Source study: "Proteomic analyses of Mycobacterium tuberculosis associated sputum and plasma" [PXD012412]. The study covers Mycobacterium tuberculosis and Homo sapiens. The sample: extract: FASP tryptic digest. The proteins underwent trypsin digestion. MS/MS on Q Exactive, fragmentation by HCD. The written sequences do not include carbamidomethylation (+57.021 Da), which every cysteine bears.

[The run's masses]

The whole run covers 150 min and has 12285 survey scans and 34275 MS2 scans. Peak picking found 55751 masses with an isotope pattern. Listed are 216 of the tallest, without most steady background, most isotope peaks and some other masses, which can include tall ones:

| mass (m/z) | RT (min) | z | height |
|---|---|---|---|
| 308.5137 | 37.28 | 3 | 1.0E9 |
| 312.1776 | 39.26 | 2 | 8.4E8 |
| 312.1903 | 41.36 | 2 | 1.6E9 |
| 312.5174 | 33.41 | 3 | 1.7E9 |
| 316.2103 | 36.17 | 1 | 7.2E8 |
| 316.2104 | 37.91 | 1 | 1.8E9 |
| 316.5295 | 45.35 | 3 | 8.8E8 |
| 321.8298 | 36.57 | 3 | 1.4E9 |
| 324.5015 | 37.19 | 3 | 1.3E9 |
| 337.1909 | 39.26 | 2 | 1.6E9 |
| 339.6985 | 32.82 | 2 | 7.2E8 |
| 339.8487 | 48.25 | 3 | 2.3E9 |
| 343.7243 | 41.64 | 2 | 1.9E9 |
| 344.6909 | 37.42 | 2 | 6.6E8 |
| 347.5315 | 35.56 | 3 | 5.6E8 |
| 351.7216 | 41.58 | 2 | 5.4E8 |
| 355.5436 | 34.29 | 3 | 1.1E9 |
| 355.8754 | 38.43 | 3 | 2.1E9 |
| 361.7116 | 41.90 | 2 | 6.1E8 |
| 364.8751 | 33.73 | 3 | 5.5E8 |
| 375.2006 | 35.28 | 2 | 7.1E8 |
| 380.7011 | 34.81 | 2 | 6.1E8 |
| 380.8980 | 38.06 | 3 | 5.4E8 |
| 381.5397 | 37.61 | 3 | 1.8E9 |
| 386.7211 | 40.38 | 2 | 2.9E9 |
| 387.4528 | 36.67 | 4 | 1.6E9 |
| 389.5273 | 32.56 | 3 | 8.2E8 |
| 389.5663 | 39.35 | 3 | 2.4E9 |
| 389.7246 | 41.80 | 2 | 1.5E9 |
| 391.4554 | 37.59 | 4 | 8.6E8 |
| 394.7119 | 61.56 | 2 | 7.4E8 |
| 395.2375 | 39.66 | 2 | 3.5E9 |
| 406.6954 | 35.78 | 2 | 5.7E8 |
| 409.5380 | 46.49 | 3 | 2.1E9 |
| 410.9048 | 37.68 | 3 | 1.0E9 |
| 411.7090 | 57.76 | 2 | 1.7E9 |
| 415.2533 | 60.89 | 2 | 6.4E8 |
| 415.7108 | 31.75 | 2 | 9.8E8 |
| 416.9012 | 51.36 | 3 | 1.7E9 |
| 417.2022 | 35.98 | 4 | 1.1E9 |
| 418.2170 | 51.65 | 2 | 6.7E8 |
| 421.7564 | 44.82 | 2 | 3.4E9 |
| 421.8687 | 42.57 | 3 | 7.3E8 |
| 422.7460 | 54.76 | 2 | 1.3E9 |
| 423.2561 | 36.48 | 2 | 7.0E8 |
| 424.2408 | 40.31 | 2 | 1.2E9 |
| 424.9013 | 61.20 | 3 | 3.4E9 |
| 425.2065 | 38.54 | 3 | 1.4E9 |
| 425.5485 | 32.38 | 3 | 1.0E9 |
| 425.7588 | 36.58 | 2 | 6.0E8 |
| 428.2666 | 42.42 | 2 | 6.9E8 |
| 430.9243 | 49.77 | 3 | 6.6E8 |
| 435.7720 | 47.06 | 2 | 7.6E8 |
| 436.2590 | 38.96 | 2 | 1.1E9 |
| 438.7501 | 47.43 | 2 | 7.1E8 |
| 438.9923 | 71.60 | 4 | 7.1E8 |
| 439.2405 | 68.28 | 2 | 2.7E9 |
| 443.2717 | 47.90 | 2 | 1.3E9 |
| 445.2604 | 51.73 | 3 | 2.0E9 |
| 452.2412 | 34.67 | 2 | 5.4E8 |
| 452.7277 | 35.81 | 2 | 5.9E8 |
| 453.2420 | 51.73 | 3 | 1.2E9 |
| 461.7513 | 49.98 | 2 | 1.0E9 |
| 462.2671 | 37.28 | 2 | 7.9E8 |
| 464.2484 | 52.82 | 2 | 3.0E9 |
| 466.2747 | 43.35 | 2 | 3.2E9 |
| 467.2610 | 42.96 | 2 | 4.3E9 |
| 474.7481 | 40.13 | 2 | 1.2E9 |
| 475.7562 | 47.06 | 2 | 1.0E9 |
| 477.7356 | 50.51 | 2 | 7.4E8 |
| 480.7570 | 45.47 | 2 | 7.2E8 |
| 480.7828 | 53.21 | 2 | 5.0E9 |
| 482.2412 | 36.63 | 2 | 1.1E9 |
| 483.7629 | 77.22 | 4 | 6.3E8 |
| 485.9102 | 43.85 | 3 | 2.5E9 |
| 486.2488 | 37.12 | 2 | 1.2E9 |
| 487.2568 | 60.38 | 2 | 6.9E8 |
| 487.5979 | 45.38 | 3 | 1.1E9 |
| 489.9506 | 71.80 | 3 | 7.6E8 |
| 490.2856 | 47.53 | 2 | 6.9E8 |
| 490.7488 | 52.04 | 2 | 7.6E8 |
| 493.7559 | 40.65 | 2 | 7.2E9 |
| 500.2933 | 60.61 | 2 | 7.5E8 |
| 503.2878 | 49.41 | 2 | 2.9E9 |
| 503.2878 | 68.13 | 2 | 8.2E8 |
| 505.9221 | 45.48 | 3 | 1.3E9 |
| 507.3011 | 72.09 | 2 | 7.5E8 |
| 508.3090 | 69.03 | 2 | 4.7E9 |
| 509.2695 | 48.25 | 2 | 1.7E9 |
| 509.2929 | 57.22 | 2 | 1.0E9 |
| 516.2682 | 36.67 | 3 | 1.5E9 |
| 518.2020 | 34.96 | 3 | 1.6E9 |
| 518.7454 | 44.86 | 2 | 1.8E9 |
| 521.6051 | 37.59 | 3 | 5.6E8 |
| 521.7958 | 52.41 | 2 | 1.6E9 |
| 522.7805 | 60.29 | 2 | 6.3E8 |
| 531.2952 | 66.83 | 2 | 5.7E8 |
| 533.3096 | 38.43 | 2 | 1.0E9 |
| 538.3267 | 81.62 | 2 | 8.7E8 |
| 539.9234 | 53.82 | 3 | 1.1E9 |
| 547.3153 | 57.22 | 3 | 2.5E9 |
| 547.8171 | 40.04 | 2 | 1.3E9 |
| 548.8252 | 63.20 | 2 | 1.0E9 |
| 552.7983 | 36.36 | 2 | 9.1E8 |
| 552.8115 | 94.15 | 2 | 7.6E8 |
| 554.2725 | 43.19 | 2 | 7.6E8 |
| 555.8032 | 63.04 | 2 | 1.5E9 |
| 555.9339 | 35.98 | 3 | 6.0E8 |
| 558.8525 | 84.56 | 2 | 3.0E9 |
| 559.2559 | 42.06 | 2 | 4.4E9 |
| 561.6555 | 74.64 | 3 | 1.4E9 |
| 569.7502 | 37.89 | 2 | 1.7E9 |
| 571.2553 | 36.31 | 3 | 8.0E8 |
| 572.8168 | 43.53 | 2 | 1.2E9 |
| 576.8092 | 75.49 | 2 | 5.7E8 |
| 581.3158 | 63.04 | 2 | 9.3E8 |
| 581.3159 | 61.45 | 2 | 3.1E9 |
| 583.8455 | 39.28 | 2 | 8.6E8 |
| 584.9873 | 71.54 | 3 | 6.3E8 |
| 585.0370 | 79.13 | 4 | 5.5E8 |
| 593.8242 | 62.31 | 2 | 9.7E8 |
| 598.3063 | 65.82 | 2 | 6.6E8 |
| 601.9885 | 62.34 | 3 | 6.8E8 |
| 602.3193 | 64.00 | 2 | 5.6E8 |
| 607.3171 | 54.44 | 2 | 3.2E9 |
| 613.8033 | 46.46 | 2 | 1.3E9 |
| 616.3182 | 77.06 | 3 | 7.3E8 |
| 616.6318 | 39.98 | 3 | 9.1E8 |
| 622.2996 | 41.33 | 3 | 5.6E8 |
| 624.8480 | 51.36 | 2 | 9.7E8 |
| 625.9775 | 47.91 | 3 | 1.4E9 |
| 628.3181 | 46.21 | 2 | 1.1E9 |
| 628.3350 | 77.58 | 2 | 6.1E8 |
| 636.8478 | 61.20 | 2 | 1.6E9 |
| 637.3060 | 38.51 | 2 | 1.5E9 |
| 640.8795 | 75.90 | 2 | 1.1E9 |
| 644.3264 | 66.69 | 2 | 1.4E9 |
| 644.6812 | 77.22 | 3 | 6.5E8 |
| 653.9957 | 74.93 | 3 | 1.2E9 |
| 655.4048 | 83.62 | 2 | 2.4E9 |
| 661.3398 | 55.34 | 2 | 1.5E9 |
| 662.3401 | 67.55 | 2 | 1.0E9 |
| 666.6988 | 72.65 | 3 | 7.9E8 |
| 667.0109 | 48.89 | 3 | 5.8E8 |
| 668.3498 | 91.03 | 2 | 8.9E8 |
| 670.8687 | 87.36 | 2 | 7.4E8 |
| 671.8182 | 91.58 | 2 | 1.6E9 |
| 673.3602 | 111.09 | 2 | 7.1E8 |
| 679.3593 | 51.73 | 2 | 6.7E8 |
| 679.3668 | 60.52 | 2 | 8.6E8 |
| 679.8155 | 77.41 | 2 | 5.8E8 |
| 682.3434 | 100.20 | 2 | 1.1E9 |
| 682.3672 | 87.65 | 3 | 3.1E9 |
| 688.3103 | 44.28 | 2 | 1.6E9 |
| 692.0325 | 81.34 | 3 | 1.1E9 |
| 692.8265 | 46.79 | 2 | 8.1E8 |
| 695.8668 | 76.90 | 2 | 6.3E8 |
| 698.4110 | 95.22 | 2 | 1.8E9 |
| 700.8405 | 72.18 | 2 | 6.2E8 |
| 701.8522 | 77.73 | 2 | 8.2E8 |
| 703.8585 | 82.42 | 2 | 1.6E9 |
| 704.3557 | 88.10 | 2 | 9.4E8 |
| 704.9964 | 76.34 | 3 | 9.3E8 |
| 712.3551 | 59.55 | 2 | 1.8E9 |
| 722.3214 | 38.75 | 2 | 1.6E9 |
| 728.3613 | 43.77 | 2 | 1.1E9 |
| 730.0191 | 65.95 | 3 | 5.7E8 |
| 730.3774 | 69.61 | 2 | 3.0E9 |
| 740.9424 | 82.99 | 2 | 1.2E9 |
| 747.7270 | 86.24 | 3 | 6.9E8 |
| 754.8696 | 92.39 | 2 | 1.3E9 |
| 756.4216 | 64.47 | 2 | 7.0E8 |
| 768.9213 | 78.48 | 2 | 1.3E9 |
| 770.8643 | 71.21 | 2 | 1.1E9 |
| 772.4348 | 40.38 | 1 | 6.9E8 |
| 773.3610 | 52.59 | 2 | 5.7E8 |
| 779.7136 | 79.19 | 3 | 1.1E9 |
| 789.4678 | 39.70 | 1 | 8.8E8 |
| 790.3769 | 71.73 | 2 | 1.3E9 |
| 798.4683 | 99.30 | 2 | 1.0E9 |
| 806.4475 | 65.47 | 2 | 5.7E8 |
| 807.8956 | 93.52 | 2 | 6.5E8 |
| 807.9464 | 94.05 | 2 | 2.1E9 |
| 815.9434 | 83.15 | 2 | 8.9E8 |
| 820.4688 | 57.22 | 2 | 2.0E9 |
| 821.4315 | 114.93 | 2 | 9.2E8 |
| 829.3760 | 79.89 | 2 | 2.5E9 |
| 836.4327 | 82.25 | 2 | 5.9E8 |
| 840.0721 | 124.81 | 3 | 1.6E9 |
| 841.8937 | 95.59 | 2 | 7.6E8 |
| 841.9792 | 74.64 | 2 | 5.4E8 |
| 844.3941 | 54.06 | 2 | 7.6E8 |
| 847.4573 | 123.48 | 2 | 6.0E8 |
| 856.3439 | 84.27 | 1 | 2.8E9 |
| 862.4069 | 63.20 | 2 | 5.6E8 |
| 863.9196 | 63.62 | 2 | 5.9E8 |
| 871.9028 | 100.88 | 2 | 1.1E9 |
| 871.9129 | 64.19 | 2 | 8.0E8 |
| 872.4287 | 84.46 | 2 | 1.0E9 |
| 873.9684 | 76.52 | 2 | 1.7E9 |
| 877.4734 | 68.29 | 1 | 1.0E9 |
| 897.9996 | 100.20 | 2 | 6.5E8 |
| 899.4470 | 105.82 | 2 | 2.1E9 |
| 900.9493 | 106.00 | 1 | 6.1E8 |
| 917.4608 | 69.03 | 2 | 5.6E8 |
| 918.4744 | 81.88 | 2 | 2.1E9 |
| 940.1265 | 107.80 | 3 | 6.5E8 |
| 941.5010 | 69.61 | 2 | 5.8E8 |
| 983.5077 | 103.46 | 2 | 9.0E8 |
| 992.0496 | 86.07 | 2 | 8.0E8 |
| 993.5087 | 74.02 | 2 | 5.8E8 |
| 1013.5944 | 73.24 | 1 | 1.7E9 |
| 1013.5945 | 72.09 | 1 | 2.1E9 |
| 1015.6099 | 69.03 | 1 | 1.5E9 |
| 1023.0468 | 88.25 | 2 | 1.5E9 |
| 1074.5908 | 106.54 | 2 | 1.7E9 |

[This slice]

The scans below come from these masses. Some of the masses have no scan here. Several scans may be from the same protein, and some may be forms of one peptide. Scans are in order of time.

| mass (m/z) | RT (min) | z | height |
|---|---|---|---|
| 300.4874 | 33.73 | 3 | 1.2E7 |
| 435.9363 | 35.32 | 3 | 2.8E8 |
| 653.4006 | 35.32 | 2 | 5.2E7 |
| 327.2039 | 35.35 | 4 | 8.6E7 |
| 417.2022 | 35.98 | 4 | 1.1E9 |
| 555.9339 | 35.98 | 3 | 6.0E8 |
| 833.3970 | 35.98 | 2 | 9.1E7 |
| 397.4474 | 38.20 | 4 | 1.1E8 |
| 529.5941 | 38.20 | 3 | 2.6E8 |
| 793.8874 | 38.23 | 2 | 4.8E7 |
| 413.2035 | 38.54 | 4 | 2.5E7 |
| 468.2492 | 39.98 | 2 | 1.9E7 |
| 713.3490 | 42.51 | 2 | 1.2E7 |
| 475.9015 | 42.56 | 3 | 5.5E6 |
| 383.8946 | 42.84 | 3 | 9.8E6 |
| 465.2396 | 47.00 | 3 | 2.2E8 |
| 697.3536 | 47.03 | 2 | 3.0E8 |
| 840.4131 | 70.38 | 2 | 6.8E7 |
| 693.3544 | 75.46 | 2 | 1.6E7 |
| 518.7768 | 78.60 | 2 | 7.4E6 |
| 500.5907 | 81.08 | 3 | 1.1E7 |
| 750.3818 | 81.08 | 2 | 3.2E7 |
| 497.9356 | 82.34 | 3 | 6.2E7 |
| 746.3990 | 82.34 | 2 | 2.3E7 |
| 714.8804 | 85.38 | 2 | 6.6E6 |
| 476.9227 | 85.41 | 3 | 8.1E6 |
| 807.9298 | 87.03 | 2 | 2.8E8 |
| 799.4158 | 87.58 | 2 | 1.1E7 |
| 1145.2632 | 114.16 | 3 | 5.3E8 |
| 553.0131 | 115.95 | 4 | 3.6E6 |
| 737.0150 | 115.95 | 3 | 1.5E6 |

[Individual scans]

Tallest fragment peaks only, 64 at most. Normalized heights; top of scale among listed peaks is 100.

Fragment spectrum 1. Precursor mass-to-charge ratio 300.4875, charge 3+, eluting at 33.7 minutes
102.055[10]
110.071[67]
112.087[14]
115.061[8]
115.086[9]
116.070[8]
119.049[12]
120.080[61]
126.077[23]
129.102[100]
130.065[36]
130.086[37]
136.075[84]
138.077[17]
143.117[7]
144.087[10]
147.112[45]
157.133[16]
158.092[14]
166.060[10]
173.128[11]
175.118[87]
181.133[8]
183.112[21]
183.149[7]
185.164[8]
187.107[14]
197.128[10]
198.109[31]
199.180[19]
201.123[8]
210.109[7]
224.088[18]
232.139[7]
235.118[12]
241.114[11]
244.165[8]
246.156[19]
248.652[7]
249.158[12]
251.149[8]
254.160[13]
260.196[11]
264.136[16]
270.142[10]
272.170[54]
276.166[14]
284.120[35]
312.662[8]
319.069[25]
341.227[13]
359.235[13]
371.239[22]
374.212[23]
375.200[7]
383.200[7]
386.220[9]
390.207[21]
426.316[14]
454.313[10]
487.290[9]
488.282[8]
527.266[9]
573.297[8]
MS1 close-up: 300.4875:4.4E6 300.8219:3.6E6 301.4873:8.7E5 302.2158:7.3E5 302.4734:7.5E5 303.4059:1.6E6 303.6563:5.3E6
Possible sequences:
#1 KDCHLAR	70%
From: Lactotransferrin (LTF, P02788), if the peptide is right
Explained peaks:
y1 175.118
Imm-H 110.071
y2 246.156
Imm-R-NH3 112.087
y1-NH3 158.092
y3 359.235
y3-H2O 341.227
y4++ 248.652

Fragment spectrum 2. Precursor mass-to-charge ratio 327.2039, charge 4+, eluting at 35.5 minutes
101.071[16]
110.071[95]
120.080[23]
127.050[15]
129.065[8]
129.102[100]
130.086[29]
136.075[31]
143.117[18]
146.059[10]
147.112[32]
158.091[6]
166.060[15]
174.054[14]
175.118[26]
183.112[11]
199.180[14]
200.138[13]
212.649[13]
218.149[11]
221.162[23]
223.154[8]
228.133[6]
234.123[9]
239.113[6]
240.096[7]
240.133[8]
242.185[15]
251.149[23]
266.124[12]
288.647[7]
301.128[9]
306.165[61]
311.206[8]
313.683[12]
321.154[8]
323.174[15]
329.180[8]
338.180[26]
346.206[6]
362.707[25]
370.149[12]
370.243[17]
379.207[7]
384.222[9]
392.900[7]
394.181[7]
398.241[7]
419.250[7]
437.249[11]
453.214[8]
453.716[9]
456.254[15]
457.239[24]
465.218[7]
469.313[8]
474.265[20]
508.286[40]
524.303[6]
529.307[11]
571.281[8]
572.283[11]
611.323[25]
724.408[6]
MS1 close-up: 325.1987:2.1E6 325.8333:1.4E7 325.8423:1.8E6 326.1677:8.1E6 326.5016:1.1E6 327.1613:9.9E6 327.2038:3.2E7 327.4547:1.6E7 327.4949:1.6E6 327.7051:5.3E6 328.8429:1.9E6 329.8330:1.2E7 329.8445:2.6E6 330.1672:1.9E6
Possible sequences:
#1 LKQVLLHQQAK	99%
From: Lactotransferrin (LTF, P02788)
Explained peaks:
y1-H2O 129.102
Imm-H 110.071
y5++ 306.165
y1 147.112
y1-NH3 130.086
y6++ 362.707
y5 611.323
y4-NH3 457.239
y4 474.265
b3 370.243
Imm-Q 101.071
y4-H2O 456.254
b2 242.185
y2-H2O 200.138
y2 218.149
b4 469.313
y3-NH3 329.180
internal HQQA 465.218
y10+++ 398.241
internal LHQ 379.207
internal HQQ 394.181
y7++ 419.250
y6 724.408
y9-NH3++ 524.303
y3 346.206

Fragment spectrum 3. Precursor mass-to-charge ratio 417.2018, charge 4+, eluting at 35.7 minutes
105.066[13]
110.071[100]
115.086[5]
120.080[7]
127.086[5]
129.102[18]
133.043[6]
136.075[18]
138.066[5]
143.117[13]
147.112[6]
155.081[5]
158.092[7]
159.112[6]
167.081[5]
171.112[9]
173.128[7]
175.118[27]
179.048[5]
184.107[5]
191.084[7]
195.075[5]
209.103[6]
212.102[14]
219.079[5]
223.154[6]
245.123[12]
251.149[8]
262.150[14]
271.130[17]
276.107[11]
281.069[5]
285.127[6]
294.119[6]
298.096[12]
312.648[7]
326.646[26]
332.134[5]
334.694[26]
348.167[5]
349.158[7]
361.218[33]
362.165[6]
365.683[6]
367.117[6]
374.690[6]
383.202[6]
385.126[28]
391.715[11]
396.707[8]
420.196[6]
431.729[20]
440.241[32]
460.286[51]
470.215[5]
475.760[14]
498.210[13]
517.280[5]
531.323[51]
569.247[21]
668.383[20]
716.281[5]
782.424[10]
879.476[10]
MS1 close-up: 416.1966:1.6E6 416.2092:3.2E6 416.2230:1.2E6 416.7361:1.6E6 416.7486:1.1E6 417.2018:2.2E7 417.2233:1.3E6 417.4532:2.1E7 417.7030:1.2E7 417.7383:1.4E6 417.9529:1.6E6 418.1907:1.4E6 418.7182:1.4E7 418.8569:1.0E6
Possible sequences:
#1 SCHLAM(ox)APNHAVVSR	99%
From: Lactotransferrin (LTF, P02788)
Explained peaks:
Imm-H 110.071
y4 460.286
y5 531.323
y3 361.218
y8++ 440.241
b3 385.126
y1 175.118
y6++ 334.694
b5 569.247
y8-NH3++ 431.729
y6 668.383
y2 262.150
y9++ 475.760
internal PN 212.102
b4 498.210
internal AV-CO 143.117
y2-NH3 245.123
internal CH 298.096
y7++ 391.715
y8 879.476
y7 782.424
internal AV 171.112
internal HL 251.149
internal AM(ox)-CO 191.084
internal PNH 349.158
y1-NH3 158.092
internal APNH 420.196
internal HL-CO 223.154
internal HA 209.103
b3-H2O 367.117
b5++ 285.127
Imm-C(cam) 133.043
y7-NH3++ 383.202
b6 716.281
a4 470.215
internal AM(ox) 219.079
internal PN-CO 184.107

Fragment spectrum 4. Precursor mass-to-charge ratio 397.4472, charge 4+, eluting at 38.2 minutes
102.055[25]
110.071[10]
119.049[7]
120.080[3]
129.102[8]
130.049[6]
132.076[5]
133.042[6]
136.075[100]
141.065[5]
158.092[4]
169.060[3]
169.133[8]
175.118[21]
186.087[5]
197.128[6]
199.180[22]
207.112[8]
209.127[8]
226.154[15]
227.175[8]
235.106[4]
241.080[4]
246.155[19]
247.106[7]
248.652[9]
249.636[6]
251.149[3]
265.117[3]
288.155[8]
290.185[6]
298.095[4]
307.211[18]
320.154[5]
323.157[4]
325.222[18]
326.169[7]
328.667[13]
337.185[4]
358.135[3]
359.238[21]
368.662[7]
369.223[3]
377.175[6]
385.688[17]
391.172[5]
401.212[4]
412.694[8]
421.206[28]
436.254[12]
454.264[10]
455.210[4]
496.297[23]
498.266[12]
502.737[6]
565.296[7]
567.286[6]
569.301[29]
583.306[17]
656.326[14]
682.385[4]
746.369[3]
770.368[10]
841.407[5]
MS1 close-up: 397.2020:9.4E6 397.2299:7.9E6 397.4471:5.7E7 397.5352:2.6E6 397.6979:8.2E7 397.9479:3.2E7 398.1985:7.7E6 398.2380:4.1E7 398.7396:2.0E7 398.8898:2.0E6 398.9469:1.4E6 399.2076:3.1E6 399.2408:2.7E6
Possible sequences:
#1 KPVEEYANCHLAR	99%
From: Serotransferrin (TF, P02787)
Explained peaks:
Imm-Y 136.075
y7++ 421.206
Imm-E 102.055
y4 496.297
y3 359.238
y1 175.118
y2 246.155
b3-H2O 307.211
b3 325.222
y6++ 385.688
b5 583.306
b2 226.154
y5 656.326
y5++ 328.667
b4-H2O 436.254
Imm-H 110.071
b4 454.264
y6 770.368
y4++ 248.652
internal YA-CO 207.112
internal PV-CO 169.133
b2-NH3 209.127
y7-NH3++ 412.694
b5-H2O 565.296
internal PVE 326.169
y6-NH3++ 377.175
internal PV 197.128
y8++ 502.737
Imm-C(cam) 133.042
y7 841.407
internal AN 186.087
y5-NH3++ 320.154
y1-NH3 158.092
internal CH 298.095
internal PVEE 455.210
internal YA 235.106
b6 746.369
internal HL 251.149
Likely interfering peptide: IIAPPER (2+, m/z 398.24): b2 227.175, y3 401.212, y4 498.266, y5 569.301, y6 682.385

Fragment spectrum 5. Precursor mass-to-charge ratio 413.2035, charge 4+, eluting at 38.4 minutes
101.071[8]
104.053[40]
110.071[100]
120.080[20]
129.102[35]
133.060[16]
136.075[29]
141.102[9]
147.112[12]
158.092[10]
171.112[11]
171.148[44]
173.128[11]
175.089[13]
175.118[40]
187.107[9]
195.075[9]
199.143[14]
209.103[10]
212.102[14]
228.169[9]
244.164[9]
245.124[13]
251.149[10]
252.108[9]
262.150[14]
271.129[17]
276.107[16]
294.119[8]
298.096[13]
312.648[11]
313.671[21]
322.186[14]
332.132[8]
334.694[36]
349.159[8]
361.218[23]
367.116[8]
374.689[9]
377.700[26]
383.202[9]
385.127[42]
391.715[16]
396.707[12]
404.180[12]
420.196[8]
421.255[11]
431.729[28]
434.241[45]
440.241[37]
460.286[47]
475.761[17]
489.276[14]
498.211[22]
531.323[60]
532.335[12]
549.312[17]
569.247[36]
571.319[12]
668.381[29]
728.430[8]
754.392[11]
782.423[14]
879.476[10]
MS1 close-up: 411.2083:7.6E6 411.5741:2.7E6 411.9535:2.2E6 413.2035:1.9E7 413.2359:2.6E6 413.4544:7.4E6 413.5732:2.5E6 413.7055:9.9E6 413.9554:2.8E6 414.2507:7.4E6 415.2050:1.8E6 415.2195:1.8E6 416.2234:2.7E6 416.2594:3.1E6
Compared with scan 3, the neutral mass is about 15.99 Da lighter. The peaks in common include that scan's y5, y6, y6++, y7, y7++, y8, y8++ and y9++.
Possible sequences:
#1 SCHLAMAPNHAVVSR	99%
From: Lactotransferrin (LTF, P02788)
Explained peaks:
Imm-H 110.071
y5 531.323
y4 460.286
internal VV-CO 171.148
b3 385.127
y1 175.118
Imm-M 104.053
y8++ 440.241
y6++ 334.694
b5 569.247
y6 668.381
y8-NH3++ 431.729
y3 361.218
b4 498.211
y9++ 475.761
y7++ 391.715
y2 262.150
internal VV 199.143
internal PN 212.102
internal HLA 322.186
y7 782.423
y2-NH3 245.124
internal CH 298.096
internal AV 171.112
internal HA 209.103
internal HL 251.149
y8 879.476
y1-NH3 158.092
internal VS 187.107
internal NH 252.108
y7-NH3++ 383.202
b3-H2O 367.116
internal PNH 349.159
internal APNH 420.196

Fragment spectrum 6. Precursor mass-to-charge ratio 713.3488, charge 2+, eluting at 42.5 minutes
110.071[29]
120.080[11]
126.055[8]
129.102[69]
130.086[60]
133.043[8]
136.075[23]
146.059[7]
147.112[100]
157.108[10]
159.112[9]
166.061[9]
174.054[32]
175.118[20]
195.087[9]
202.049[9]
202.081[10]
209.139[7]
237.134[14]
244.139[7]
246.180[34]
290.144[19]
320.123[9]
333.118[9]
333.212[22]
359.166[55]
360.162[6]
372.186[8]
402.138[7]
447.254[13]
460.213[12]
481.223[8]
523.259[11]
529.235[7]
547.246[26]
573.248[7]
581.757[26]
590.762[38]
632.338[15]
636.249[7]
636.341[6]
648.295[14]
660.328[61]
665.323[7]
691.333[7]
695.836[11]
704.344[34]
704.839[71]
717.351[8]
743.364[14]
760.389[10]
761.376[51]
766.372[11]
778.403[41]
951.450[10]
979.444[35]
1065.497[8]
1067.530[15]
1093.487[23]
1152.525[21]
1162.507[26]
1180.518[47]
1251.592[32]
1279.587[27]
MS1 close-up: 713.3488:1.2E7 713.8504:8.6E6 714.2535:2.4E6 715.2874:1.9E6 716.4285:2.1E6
Possible sequences:
#1 RSDTSLTW(diox)NSVK	90%
From: Lactotransferrin (LTF, P02788)
Explained peaks:
y1 147.112
parent-NH3++ 704.839
y1-H2O 129.102
b6 660.328
y1-NH3 130.086
b3 359.166
b7 761.376
b10 1180.518
b10++ 590.762
b8 979.444
y2 246.180
parent-H2O++ 704.344
a11 1251.592
b11 1279.587
b10-H2O 1162.507
b10-H2O++ 581.757
b5 547.246
b9 1093.487
y3 333.212
a10 1152.525
a6 632.338
y9 1067.530
b7-H2O 743.364
y5-NH3 648.295
y4 447.254
b4 460.213
y6 766.372
internal NS 202.081
a8 951.450
internal W(diox)N 333.118
internal TW(diox) 320.123
b8-H2O++ 481.223
a9 1065.497
b7-H2O++ 372.186
b2 244.139
y5 665.323
b5-H2O 529.235

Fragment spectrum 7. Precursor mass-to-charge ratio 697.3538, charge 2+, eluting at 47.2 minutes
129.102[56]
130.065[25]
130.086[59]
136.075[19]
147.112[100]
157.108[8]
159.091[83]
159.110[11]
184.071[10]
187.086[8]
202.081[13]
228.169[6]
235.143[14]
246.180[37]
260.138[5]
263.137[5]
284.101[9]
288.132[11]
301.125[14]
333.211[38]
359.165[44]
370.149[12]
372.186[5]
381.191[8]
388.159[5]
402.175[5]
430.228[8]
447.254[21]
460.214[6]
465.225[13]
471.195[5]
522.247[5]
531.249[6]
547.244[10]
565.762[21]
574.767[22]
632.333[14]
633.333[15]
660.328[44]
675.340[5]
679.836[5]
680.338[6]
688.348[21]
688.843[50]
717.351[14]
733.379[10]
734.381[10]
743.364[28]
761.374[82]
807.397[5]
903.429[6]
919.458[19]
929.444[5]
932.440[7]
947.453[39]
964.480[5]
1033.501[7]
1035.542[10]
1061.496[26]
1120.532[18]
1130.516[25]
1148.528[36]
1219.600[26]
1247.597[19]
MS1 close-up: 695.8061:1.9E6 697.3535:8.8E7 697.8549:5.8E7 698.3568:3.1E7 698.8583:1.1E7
Relative to scan 6, this peptide measures about 31.99 Da lighter. Shared peaks include scan 6's b4, b5, b6, b7, y1, y2, y3 and y4. Moved by the same mass, divided by the ion's charge: that scan's b8 to 947.453, b9 to 1061.496, b10 to 1148.528, b10++ to 574.767, b11 to 1247.597.
Possible sequences:
#1 RSDTSLTWNSVK	99%
From: Lactotransferrin (LTF, P02788)
Explained peaks:
y1 147.112
Imm-W 159.091
b7 761.374
y1-NH3 130.086
y1-H2O 129.102
parent-NH3++ 688.843
b3 359.165
b6 660.328
b8 947.453
y3 333.211
y2 246.180
b10 1148.528
b7-H2O 743.364
b9 1061.496
y11-H2O 1219.600
b10-H2O 1130.516
b10++ 574.767
parent-H2O++ 688.348
y4 447.254
b10-H2O++ 565.762
a8 919.458
b11 1247.597
a10 1120.532
y5 633.333
a6 632.333
internal WN 301.125
y6-NH3 717.351
b8-H2O++ 465.225
internal NS 202.081
internal WNS-H2O 370.149
internal TW 288.132
y9 1035.542
y6 734.381
a7 733.379
b5 547.244
internal NS-H2O 184.071
y4-NH3 430.228
b7++ 381.191
a9 1033.501
y2-H2O 228.169
b4 460.214
b9++ 531.249
internal TWN 402.175
internal WNS 388.159
b7-H2O++ 372.186
b9-H2O++ 522.247
b8-H2O 929.444
internal TW-CO 260.138

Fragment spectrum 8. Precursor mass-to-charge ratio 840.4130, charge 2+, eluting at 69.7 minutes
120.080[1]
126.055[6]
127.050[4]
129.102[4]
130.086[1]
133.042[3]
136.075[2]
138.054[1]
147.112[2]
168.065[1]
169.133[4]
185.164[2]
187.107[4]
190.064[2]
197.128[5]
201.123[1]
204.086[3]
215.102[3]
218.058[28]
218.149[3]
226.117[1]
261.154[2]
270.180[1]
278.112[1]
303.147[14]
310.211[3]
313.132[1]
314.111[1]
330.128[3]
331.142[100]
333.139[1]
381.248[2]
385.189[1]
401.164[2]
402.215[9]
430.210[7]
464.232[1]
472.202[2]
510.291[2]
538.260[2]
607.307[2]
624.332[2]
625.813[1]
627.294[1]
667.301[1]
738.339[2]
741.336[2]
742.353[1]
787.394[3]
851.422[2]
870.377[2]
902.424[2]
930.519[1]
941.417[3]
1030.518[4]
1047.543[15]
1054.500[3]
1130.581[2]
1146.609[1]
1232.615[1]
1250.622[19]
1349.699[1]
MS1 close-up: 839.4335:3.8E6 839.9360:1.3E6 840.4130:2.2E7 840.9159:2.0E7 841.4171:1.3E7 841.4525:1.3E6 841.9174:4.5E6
Possible sequences:
#1 CGLVPVLAENYN(hexnac)K	80%
From: Serotransferrin (TF, P02787), if the peptide is right
Explained peaks:
b3 331.142
b2 218.058
y9 1250.622
a3 303.147
a4 402.215
b4 430.210
internal VP 197.128
internal VP-CO 169.133
y1-H2O 129.102
internal LVP 310.211
a1 133.042
y7 1054.500
y6 941.417
internal PVLAE 510.291
Imm-Y 136.075
y4 741.336
a2 190.064
y1 147.112
internal PVLAEN 624.332
internal PVLA 381.248
y5 870.377
b3-H2O 313.132
y1-NH3 130.086
y10 1349.699
internal GLV 270.180
y2 464.232
y9++ 625.813
y9-H2O 1232.615
y3 627.294
internal NY 278.112

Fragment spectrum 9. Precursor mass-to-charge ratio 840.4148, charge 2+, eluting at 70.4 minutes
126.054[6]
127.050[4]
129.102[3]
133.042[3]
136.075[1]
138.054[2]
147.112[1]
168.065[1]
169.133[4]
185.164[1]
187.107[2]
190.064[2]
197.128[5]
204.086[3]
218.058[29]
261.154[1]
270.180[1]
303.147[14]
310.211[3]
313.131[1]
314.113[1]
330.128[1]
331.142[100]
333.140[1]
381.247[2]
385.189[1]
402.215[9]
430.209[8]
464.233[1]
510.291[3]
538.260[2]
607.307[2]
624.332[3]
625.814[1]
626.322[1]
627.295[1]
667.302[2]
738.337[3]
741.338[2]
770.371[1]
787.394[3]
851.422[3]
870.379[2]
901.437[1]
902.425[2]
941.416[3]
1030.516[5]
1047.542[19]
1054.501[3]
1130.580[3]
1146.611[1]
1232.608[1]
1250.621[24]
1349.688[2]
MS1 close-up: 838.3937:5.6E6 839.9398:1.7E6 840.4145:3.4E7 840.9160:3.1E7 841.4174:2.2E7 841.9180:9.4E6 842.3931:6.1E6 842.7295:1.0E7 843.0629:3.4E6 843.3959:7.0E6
Possible sequences:
#1 CGLVPVLAENYN(hexnac)K	85%
From: Serotransferrin (TF, P02787)
Explained peaks:
b3 331.142
b2 218.058
y9 1250.621
a3 303.147
a4 402.215
b4 430.209
internal VP 197.128
internal VP-CO 169.133
y7 1054.501
internal LVP 310.211
y6 941.416
a1 133.042
y1-H2O 129.102
internal PVLAE 510.291
internal PVLAEN 624.332
y4 741.338
a2 190.064
y5 870.379
internal PVLA 381.247
y10 1349.688
b3-H2O 313.131
y9-H2O 1232.608
Imm-Y 136.075
y2 464.233
internal GLV 270.180
y9++ 625.814
y1 147.112
y3 627.295

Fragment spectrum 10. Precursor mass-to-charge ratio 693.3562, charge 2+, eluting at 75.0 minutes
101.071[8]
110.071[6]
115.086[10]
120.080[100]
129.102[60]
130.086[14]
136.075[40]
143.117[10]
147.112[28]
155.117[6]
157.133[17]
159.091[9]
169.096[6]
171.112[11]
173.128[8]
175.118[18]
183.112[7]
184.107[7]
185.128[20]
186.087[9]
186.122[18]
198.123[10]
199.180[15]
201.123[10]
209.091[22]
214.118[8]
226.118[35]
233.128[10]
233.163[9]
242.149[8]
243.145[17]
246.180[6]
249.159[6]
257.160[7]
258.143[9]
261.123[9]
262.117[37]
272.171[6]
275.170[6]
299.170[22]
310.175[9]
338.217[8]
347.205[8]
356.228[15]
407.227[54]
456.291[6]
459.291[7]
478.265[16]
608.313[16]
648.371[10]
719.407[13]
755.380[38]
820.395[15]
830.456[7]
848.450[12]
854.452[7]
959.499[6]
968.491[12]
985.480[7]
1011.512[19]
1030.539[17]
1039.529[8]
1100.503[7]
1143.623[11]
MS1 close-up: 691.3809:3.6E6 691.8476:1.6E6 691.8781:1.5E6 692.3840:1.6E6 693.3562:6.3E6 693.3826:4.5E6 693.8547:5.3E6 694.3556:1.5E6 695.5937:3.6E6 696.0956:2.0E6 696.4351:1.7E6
Possible sequences:
#1 GGFIYEAGLAPYK	99%
From: Lactotransferrin (LTF, P02788)
Explained peaks:
Imm-F 120.080
y1-H2O 129.102
y3 407.227
Imm-Y 136.075
b3 262.117
y1 147.112
y9 1011.512
y4 478.265
y1-NH3 130.086
y7 719.407
y8 848.450
y6 648.371
y2 310.175
internal AGL 242.149

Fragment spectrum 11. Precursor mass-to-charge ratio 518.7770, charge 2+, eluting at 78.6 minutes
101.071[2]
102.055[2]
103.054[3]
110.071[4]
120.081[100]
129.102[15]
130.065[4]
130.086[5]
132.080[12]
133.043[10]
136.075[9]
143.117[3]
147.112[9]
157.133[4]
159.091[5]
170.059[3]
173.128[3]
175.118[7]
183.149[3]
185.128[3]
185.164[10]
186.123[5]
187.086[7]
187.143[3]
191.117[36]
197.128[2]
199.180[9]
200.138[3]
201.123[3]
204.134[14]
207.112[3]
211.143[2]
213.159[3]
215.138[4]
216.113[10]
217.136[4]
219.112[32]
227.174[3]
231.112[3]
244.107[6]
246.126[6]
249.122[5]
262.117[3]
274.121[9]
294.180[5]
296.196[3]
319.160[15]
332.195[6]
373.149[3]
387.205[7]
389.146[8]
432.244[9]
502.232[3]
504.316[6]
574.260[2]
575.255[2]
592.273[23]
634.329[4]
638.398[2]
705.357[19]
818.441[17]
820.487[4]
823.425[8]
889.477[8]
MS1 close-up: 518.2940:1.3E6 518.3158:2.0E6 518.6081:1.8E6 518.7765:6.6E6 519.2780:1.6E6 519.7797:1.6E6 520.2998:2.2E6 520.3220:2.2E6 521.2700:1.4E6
Possible sequences:
#1 FALLCLDGK	99%
From: Lactotransferrin (LTF, P02788)
Explained peaks:
Imm-F 120.081
a2 191.117
b2 219.112
y5 592.273
y6 705.357
y7 818.441
y1-H2O 129.102
y3 319.160
y2 204.134
Imm-C(cam) 133.043
y4 432.244
internal LC 274.121
internal LL-CO 199.180
y1 147.112
y8 889.477
internal CLD 389.146
internal LLC 387.205
b3 332.195
internal LC-CO 246.126
y2-H2O 186.123
y1-NH3 130.086
internal AL-CO 157.133
internal LL 227.174
internal LCLD 502.232
internal AL 185.128
y5-H2O 574.260

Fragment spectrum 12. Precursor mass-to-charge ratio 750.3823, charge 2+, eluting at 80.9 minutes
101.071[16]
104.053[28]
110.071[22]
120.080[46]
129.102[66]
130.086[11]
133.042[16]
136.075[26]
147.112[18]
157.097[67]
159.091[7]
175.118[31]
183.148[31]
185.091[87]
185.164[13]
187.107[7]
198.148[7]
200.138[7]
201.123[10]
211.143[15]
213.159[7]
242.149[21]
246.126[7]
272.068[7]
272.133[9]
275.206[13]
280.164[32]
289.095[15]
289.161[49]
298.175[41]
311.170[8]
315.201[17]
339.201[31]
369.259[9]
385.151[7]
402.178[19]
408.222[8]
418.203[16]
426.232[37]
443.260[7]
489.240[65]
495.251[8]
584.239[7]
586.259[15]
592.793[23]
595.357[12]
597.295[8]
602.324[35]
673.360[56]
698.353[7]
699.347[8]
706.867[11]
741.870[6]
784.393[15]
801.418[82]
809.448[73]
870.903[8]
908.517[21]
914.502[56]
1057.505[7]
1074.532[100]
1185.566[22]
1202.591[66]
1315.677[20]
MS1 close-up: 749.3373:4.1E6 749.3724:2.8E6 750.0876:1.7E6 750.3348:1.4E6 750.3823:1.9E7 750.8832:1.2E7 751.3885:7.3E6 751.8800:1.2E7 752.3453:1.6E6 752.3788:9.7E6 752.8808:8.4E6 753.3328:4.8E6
Possible sequences:
#1 SPIQCIQAIAENR	99%
From: Lactotransferrin (LTF, P02788)
Explained peaks:
y9 1074.532
b2 185.091
y7 801.418
a2 157.097
y10 1202.591
y4 489.240
y6 673.360
y8 914.502
y2 289.161
b3 298.175
b4 426.232
y5 602.324
b3-H2O 280.164
internal PI-CO 183.148
y1 175.118
internal PIQ 339.201
y10-H2O++ 592.793
y10-NH3 1185.566
internal IQ 242.149
y11 1315.677
internal IQC 402.178
Imm-C(cam) 133.042
Imm-Q 101.071
y3 418.203
b5 586.259
internal QC 289.095
internal PI 211.143
y7-NH3 784.393
y12++ 706.867
y2-NH3 272.133
b4-H2O 408.222
b6 699.347
y12-NH3++ 698.353
y9-NH3 1057.505
parent-NH3++ 741.870

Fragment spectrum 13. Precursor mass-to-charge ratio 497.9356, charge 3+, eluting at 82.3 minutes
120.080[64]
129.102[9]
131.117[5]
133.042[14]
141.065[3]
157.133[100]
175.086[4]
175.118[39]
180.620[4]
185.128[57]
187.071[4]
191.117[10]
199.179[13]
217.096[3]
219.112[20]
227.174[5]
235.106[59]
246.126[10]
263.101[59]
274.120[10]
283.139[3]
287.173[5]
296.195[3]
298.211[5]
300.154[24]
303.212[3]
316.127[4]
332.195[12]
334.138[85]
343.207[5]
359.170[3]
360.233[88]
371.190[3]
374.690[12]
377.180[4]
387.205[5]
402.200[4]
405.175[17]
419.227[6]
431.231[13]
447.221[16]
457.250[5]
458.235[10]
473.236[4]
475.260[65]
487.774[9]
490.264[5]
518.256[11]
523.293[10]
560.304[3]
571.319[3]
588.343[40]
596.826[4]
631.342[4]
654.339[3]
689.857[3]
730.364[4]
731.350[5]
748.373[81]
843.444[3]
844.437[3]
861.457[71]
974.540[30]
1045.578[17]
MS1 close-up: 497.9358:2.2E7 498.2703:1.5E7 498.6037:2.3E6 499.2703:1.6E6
Possible sequences:
#1 LADFALLCLDGKR	99%
From: Lactotransferrin (LTF, P02788)
Explained peaks:
a2 157.133
y3 360.233
internal ADF 334.138
y6 748.373
y7 861.457
y4 475.260
Imm-F 120.080
internal DF-CO 235.106
internal DF 263.101
b2 185.128
y5 588.343
y1 175.118
y8 974.540
b3 300.154
internal FA 219.112
internal ADFA 405.175
y9 1045.578
b4 447.221
Imm-C(cam) 133.042
y7++ 431.231
internal LL-CO 199.179
internal FAL 332.195
y6++ 374.690
b5 518.256
internal LC 274.120
internal LC-CO 246.126
y4-NH3 458.235
y9++ 523.293
internal FA-CO 191.117
y8++ 487.774
a4 419.227
internal LL 227.174
y6-NH3 731.350
y4-H2O 457.250
internal ALL 298.211
a5 490.264
y3-NH3 343.207
internal LLC 387.205
y10++ 596.826
internal AD 187.071
b6 631.342
y6-H2O 730.364
y3++ 180.620
y11++ 654.339
y2 303.212
y7-NH3 844.437
y7-H2O 843.444
y5-NH3 571.319
y12++ 689.857

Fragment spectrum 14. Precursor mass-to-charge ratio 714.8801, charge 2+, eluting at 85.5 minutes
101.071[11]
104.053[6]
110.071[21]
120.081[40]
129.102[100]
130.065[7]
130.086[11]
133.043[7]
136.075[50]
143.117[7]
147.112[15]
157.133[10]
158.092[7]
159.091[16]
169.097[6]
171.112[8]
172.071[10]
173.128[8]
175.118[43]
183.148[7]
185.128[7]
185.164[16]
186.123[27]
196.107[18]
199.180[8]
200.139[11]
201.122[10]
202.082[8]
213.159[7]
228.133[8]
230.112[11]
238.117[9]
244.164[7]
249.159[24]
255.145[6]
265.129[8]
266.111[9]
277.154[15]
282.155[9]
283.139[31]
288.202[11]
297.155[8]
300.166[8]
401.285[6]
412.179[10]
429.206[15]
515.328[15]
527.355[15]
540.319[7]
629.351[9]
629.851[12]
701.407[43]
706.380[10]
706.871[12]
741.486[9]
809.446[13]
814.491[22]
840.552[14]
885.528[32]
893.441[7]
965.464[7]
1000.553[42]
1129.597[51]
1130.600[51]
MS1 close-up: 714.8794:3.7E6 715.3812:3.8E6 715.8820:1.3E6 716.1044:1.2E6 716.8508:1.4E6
Possible sequences:
#1 NGKEDAIWNLLR	99%
From: Lactotransferrin (LTF, P02788)
Explained peaks:
y9 iso1 1130.600
y9 1129.597
y5 701.407
y1 175.118
y8 1000.553
y7 885.528
b3-NH3 283.139
y6 814.491
Imm-W 159.091
b4 429.206
y4 515.328
y10++ iso1 629.851
y2 288.202
b2 172.071
b4-NH3 412.179
b3-H2O 282.155
y10++ 629.351
b3 300.166
y1-NH3 158.092
y3 401.285

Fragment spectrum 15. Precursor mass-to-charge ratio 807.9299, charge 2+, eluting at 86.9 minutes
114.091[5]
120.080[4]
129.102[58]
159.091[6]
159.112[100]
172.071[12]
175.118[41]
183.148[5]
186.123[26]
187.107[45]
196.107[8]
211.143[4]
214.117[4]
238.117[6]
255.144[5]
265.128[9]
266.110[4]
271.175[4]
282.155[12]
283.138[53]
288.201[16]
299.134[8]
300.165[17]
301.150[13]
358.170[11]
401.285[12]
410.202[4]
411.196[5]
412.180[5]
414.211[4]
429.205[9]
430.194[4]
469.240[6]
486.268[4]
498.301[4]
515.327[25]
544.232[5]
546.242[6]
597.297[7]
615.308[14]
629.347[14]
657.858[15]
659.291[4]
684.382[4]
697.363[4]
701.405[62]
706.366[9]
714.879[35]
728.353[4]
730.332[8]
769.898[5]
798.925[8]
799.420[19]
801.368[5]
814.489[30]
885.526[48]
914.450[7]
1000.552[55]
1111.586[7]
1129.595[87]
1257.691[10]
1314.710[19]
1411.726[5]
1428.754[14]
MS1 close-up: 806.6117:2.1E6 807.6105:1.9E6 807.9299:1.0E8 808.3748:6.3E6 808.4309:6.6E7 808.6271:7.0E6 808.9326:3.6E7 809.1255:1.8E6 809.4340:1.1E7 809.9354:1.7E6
Relative to scan 14, the neutral mass is about 186.10 Da heavier. The peaks in common include that scan's y3, y4, y5, y6, y7, y8, y9 and y10++. Shifted by that mass: scan 14's b2 to 358.170 (b4 here), b3 to 486.268 (b5 here), b4 to 615.308 (b6 here).
Possible sequences:
#1 SVNGKEDAIWNLLR	99%
From: Lactotransferrin (LTF, P02788)
Explained peaks:
a2 159.112
y9 1129.595
y5 701.405
y8 1000.552
b3-H2O 283.138
y7 885.526
b2 187.107
y1 175.118
y12++ 714.879
y6 814.489
internal GK 186.123
y4 515.327
parent-NH3++ 799.420
y11 1314.710
internal NGK 300.165
y2 288.201
y11++ 657.858
b6 615.308
y10++ 629.347
y12 1428.754
b3 301.150
y3 401.285
internal NG 172.071
b4 358.170
y10 1257.691
internal NGKE 429.205
y12-NH3++ 706.366
parent-H2O++ 798.925
b7 730.332
b6-H2O 597.297
b9 914.450
y9-H2O 1111.586
b5-NH3 469.240
Imm-W 159.091
b8 801.368
y12-NH3 1411.726
internal GKED 430.194
b5 486.268
y2-NH3 271.175
internal IWN 414.211
y4-NH3 498.301
y5-NH3 684.382
internal VN 214.117

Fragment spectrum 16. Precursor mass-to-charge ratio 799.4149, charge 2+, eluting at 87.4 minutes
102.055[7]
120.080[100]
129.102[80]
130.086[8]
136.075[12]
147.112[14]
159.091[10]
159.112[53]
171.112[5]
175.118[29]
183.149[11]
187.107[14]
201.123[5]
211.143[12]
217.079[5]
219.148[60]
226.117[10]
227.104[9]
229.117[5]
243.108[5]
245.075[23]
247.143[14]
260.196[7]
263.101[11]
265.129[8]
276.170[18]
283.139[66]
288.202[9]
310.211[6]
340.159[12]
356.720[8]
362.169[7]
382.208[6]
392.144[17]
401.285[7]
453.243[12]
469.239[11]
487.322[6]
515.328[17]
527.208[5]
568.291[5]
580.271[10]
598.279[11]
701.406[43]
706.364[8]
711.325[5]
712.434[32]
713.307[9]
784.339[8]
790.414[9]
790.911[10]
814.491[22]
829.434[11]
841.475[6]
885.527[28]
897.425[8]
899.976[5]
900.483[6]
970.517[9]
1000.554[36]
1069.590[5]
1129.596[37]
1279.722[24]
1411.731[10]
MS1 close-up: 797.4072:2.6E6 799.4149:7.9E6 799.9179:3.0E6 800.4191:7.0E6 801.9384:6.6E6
Against scan 15, this peptide measures about 17.03 Da lighter. The peaks in common include that scan's y2, y3, y4, y5, y6, y7, y8 and y9. Shifted by that mass: scan 15's b5 to 469.239, b6 to 598.279, b7 to 713.307, b8 to 784.339, b9 to 897.425.
Possible sequences:
#1 SVN(-nh3)GKEDAIWNLLR	70%
From: Lactotransferrin (LTF, P02788), if the peptide is right
Explained peaks:
internal N(-nh3)GK 283.139
a2 159.112
y5 701.406
y9 1129.596
y8 1000.554
y1 175.118
y7 885.527
y6 814.491
y4 515.328
b2 187.107
b5 469.239
b6 598.279
Imm-W 159.091
y12 1411.731
b6-H2O 580.271
parent-NH3++ 790.911
b7 713.307
y2 288.202
parent-H2O++ 790.414
y12++ 706.364
b8 784.339
b9 897.425
y3 401.285
Imm-E 102.055
internal VN(-nh3)GK 382.208

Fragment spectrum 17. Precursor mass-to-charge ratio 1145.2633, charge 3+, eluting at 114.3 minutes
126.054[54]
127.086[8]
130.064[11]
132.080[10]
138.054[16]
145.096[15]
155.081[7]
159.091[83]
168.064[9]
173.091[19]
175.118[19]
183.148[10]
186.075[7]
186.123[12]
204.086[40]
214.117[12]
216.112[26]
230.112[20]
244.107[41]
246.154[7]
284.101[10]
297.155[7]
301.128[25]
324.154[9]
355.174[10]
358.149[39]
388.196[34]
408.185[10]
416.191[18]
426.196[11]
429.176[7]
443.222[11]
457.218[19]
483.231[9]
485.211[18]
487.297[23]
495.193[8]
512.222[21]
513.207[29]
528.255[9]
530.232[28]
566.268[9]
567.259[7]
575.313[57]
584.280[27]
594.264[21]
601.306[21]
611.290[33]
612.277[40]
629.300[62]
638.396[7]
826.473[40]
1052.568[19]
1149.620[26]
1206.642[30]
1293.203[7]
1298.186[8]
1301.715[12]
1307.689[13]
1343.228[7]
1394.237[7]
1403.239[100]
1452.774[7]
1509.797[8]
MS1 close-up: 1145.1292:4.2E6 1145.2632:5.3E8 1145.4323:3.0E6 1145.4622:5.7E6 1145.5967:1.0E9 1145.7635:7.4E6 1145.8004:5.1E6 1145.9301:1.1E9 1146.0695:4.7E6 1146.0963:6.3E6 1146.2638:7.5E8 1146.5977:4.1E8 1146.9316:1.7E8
Possible sequences:
#1 TAGWNVPIGTLRPFLN(hexnac)WTGPPEPIEAAVAR	65%
#2 TAGWNVPIGT(hexnac)LRPFLNWTGPPEPIEAAVAR	15%
The fragments leave the site open.
From: Lactotransferrin (LTF, P02788), if the peptide is right
Explained peaks, assuming the first:
y24++ 1403.239
Imm-W 159.091
b6 629.300
y11++ 575.313
internal GW 244.107
b6-NH3 612.277
y8 826.473
internal GWN 358.149
a4 388.196
b6-H2O 611.290
y12 1206.642
b5-NH3 513.207
b5 530.232
y11 1149.620
internal GW-CO 216.112
internal WN 301.128
y5 487.297
b5-H2O 512.222
a6 601.306
b3 230.112
y1 175.118
b2 173.091
internal GWNV 457.218
y10 1052.568
b4 416.191
a2 145.096
y13 1307.689
internal NV-CO 186.123
internal NV 214.117
internal PPE 324.154
y22++ 1298.186
y26++ 1509.797
b2-H2O 155.081
internal PIGTLR 638.396
y25++ 1452.774
y2 246.154
y24-H2O++ 1394.237

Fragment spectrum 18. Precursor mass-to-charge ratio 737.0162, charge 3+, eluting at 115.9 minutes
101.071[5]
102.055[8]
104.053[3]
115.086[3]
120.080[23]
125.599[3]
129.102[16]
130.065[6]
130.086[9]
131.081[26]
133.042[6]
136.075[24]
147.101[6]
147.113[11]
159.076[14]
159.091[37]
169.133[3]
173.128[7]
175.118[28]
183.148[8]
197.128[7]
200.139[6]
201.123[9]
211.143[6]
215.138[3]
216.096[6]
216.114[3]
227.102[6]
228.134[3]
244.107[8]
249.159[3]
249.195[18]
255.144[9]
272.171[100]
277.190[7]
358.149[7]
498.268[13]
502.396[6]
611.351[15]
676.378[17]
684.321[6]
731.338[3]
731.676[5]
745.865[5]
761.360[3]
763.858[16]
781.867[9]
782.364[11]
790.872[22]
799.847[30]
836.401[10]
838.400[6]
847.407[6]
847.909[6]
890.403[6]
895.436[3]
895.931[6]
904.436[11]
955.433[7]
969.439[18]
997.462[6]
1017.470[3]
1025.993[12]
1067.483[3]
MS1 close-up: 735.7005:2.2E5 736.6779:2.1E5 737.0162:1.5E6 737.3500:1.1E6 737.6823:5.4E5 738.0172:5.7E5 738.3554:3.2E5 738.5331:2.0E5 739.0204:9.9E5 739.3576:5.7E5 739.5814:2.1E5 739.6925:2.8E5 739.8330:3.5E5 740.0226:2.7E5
Possible sequences:
#1 SAGWNIPIGLLYCDLPEPR with a calcium ion in place of two protons (+37.947 Da); the site is not settled	90%
From: Serotransferrin (TF, P02787)
Explained peaks:
y2 272.171
Imm-W 159.091
y1 175.118
a2 131.081
Imm-Y 136.075
y13++ 790.872
y5 611.351
b2 159.076
y4 498.268
y17++ 1025.993
y15++ 904.436
y13-NH3++ 782.364
y2-NH3 255.144
y13-H2O++ 781.867
Imm-E 102.055
internal IP-CO 183.148
internal GW 244.107
internal GWN 358.149
y14++ iso1 847.909
internal NI-CO 200.139
b3 216.096
y16++ 997.462
Imm-C(cam) 133.042
internal IP 211.143
y15-NH3++ 895.931
y14-H2O++ 838.400
internal PE 227.102
y14++ 847.407
parent-NH3+++ iso1 731.676
y15-H2O++ 895.436
internal NI 228.134
parent-NH3+++ 731.338
internal GW-CO 216.114
y17-NH3++ 1017.470

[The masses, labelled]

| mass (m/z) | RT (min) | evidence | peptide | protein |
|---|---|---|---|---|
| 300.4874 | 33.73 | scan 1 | KDCHLAR (uncertain) | LTF, if the peptide is right |
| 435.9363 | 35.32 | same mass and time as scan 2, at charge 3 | LKQVLLHQQAK | LTF |
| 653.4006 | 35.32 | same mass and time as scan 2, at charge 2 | LKQVLLHQQAK | LTF |
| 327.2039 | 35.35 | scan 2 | LKQVLLHQQAK | LTF |
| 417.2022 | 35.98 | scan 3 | SCHLAM(ox)APNHAVVSR | LTF |
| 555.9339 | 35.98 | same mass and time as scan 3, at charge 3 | SCHLAM(ox)APNHAVVSR | LTF |
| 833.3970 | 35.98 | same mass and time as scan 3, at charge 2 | SCHLAM(ox)APNHAVVSR | LTF |
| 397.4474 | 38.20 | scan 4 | KPVEEYANCHLAR | TF |
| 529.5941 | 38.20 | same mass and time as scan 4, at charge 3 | KPVEEYANCHLAR | TF |
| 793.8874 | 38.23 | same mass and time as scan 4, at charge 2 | KPVEEYANCHLAR | TF |
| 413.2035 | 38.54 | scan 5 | SCHLAMAPNHAVVSR | LTF |
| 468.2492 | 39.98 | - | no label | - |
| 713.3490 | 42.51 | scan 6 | RSDTSLTW(diox)NSVK | LTF |
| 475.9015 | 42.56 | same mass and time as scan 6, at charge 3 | RSDTSLTW(diox)NSVK | LTF |
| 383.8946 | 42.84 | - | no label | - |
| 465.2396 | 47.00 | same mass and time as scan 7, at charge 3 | RSDTSLTWNSVK | LTF |
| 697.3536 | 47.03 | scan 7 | RSDTSLTWNSVK | LTF |
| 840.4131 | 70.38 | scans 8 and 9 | CGLVPVLAENYN(hexnac)K | TF |
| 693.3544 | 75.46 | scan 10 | GGFIYEAGLAPYK | LTF |
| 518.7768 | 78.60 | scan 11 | FALLCLDGK | LTF |
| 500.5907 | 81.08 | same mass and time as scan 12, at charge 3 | SPIQCIQAIAENR | LTF |
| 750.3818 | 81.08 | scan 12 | SPIQCIQAIAENR | LTF |
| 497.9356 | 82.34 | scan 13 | LADFALLCLDGKR | LTF |
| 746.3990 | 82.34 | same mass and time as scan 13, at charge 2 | LADFALLCLDGKR | LTF |
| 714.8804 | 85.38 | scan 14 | NGKEDAIWNLLR | LTF |
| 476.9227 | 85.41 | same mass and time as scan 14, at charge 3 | NGKEDAIWNLLR | LTF |
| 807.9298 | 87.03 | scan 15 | SVNGKEDAIWNLLR | LTF |
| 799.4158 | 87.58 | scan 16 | SVN(-nh3)GKEDAIWNLLR (uncertain) | LTF, if the peptide is right |
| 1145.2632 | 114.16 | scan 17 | TAGWNVPIGTLRPFLN(hexnac)WTGPPEPIEAAVAR (uncertain) | LTF, if the peptide is right |
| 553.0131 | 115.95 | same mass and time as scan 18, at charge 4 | SAGWNIPIGLLYCDLPEPR, carrying a calcium ion in place of two protons (+37.947 Da) at an undetermined site | TF |
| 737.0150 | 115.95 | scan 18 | SAGWNIPIGLLYCDLPEPR plus a calcium ion in place of two protons (+37.947 Da), site not determined | TF |

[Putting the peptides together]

- Scans 2, 3, 5, 6, 7, 10, 11, 12, 13, 14 and 15: 9 peptides of Lactotransferrin (LTF, P02788). These scans cover residues 60-72, 80-92, 278-291, 462-473, 587-599, 607-621 and 628-638 of its 710 residues. Scans 1, 16 and 17 may belong here too.
- Scans 4, 9 and 18: 3 peptides of Serotransferrin (TF, P02787). These scans cover residues 144-162, 421-433 and 588-600 of its 698 residues. Scan 8 may belong here too.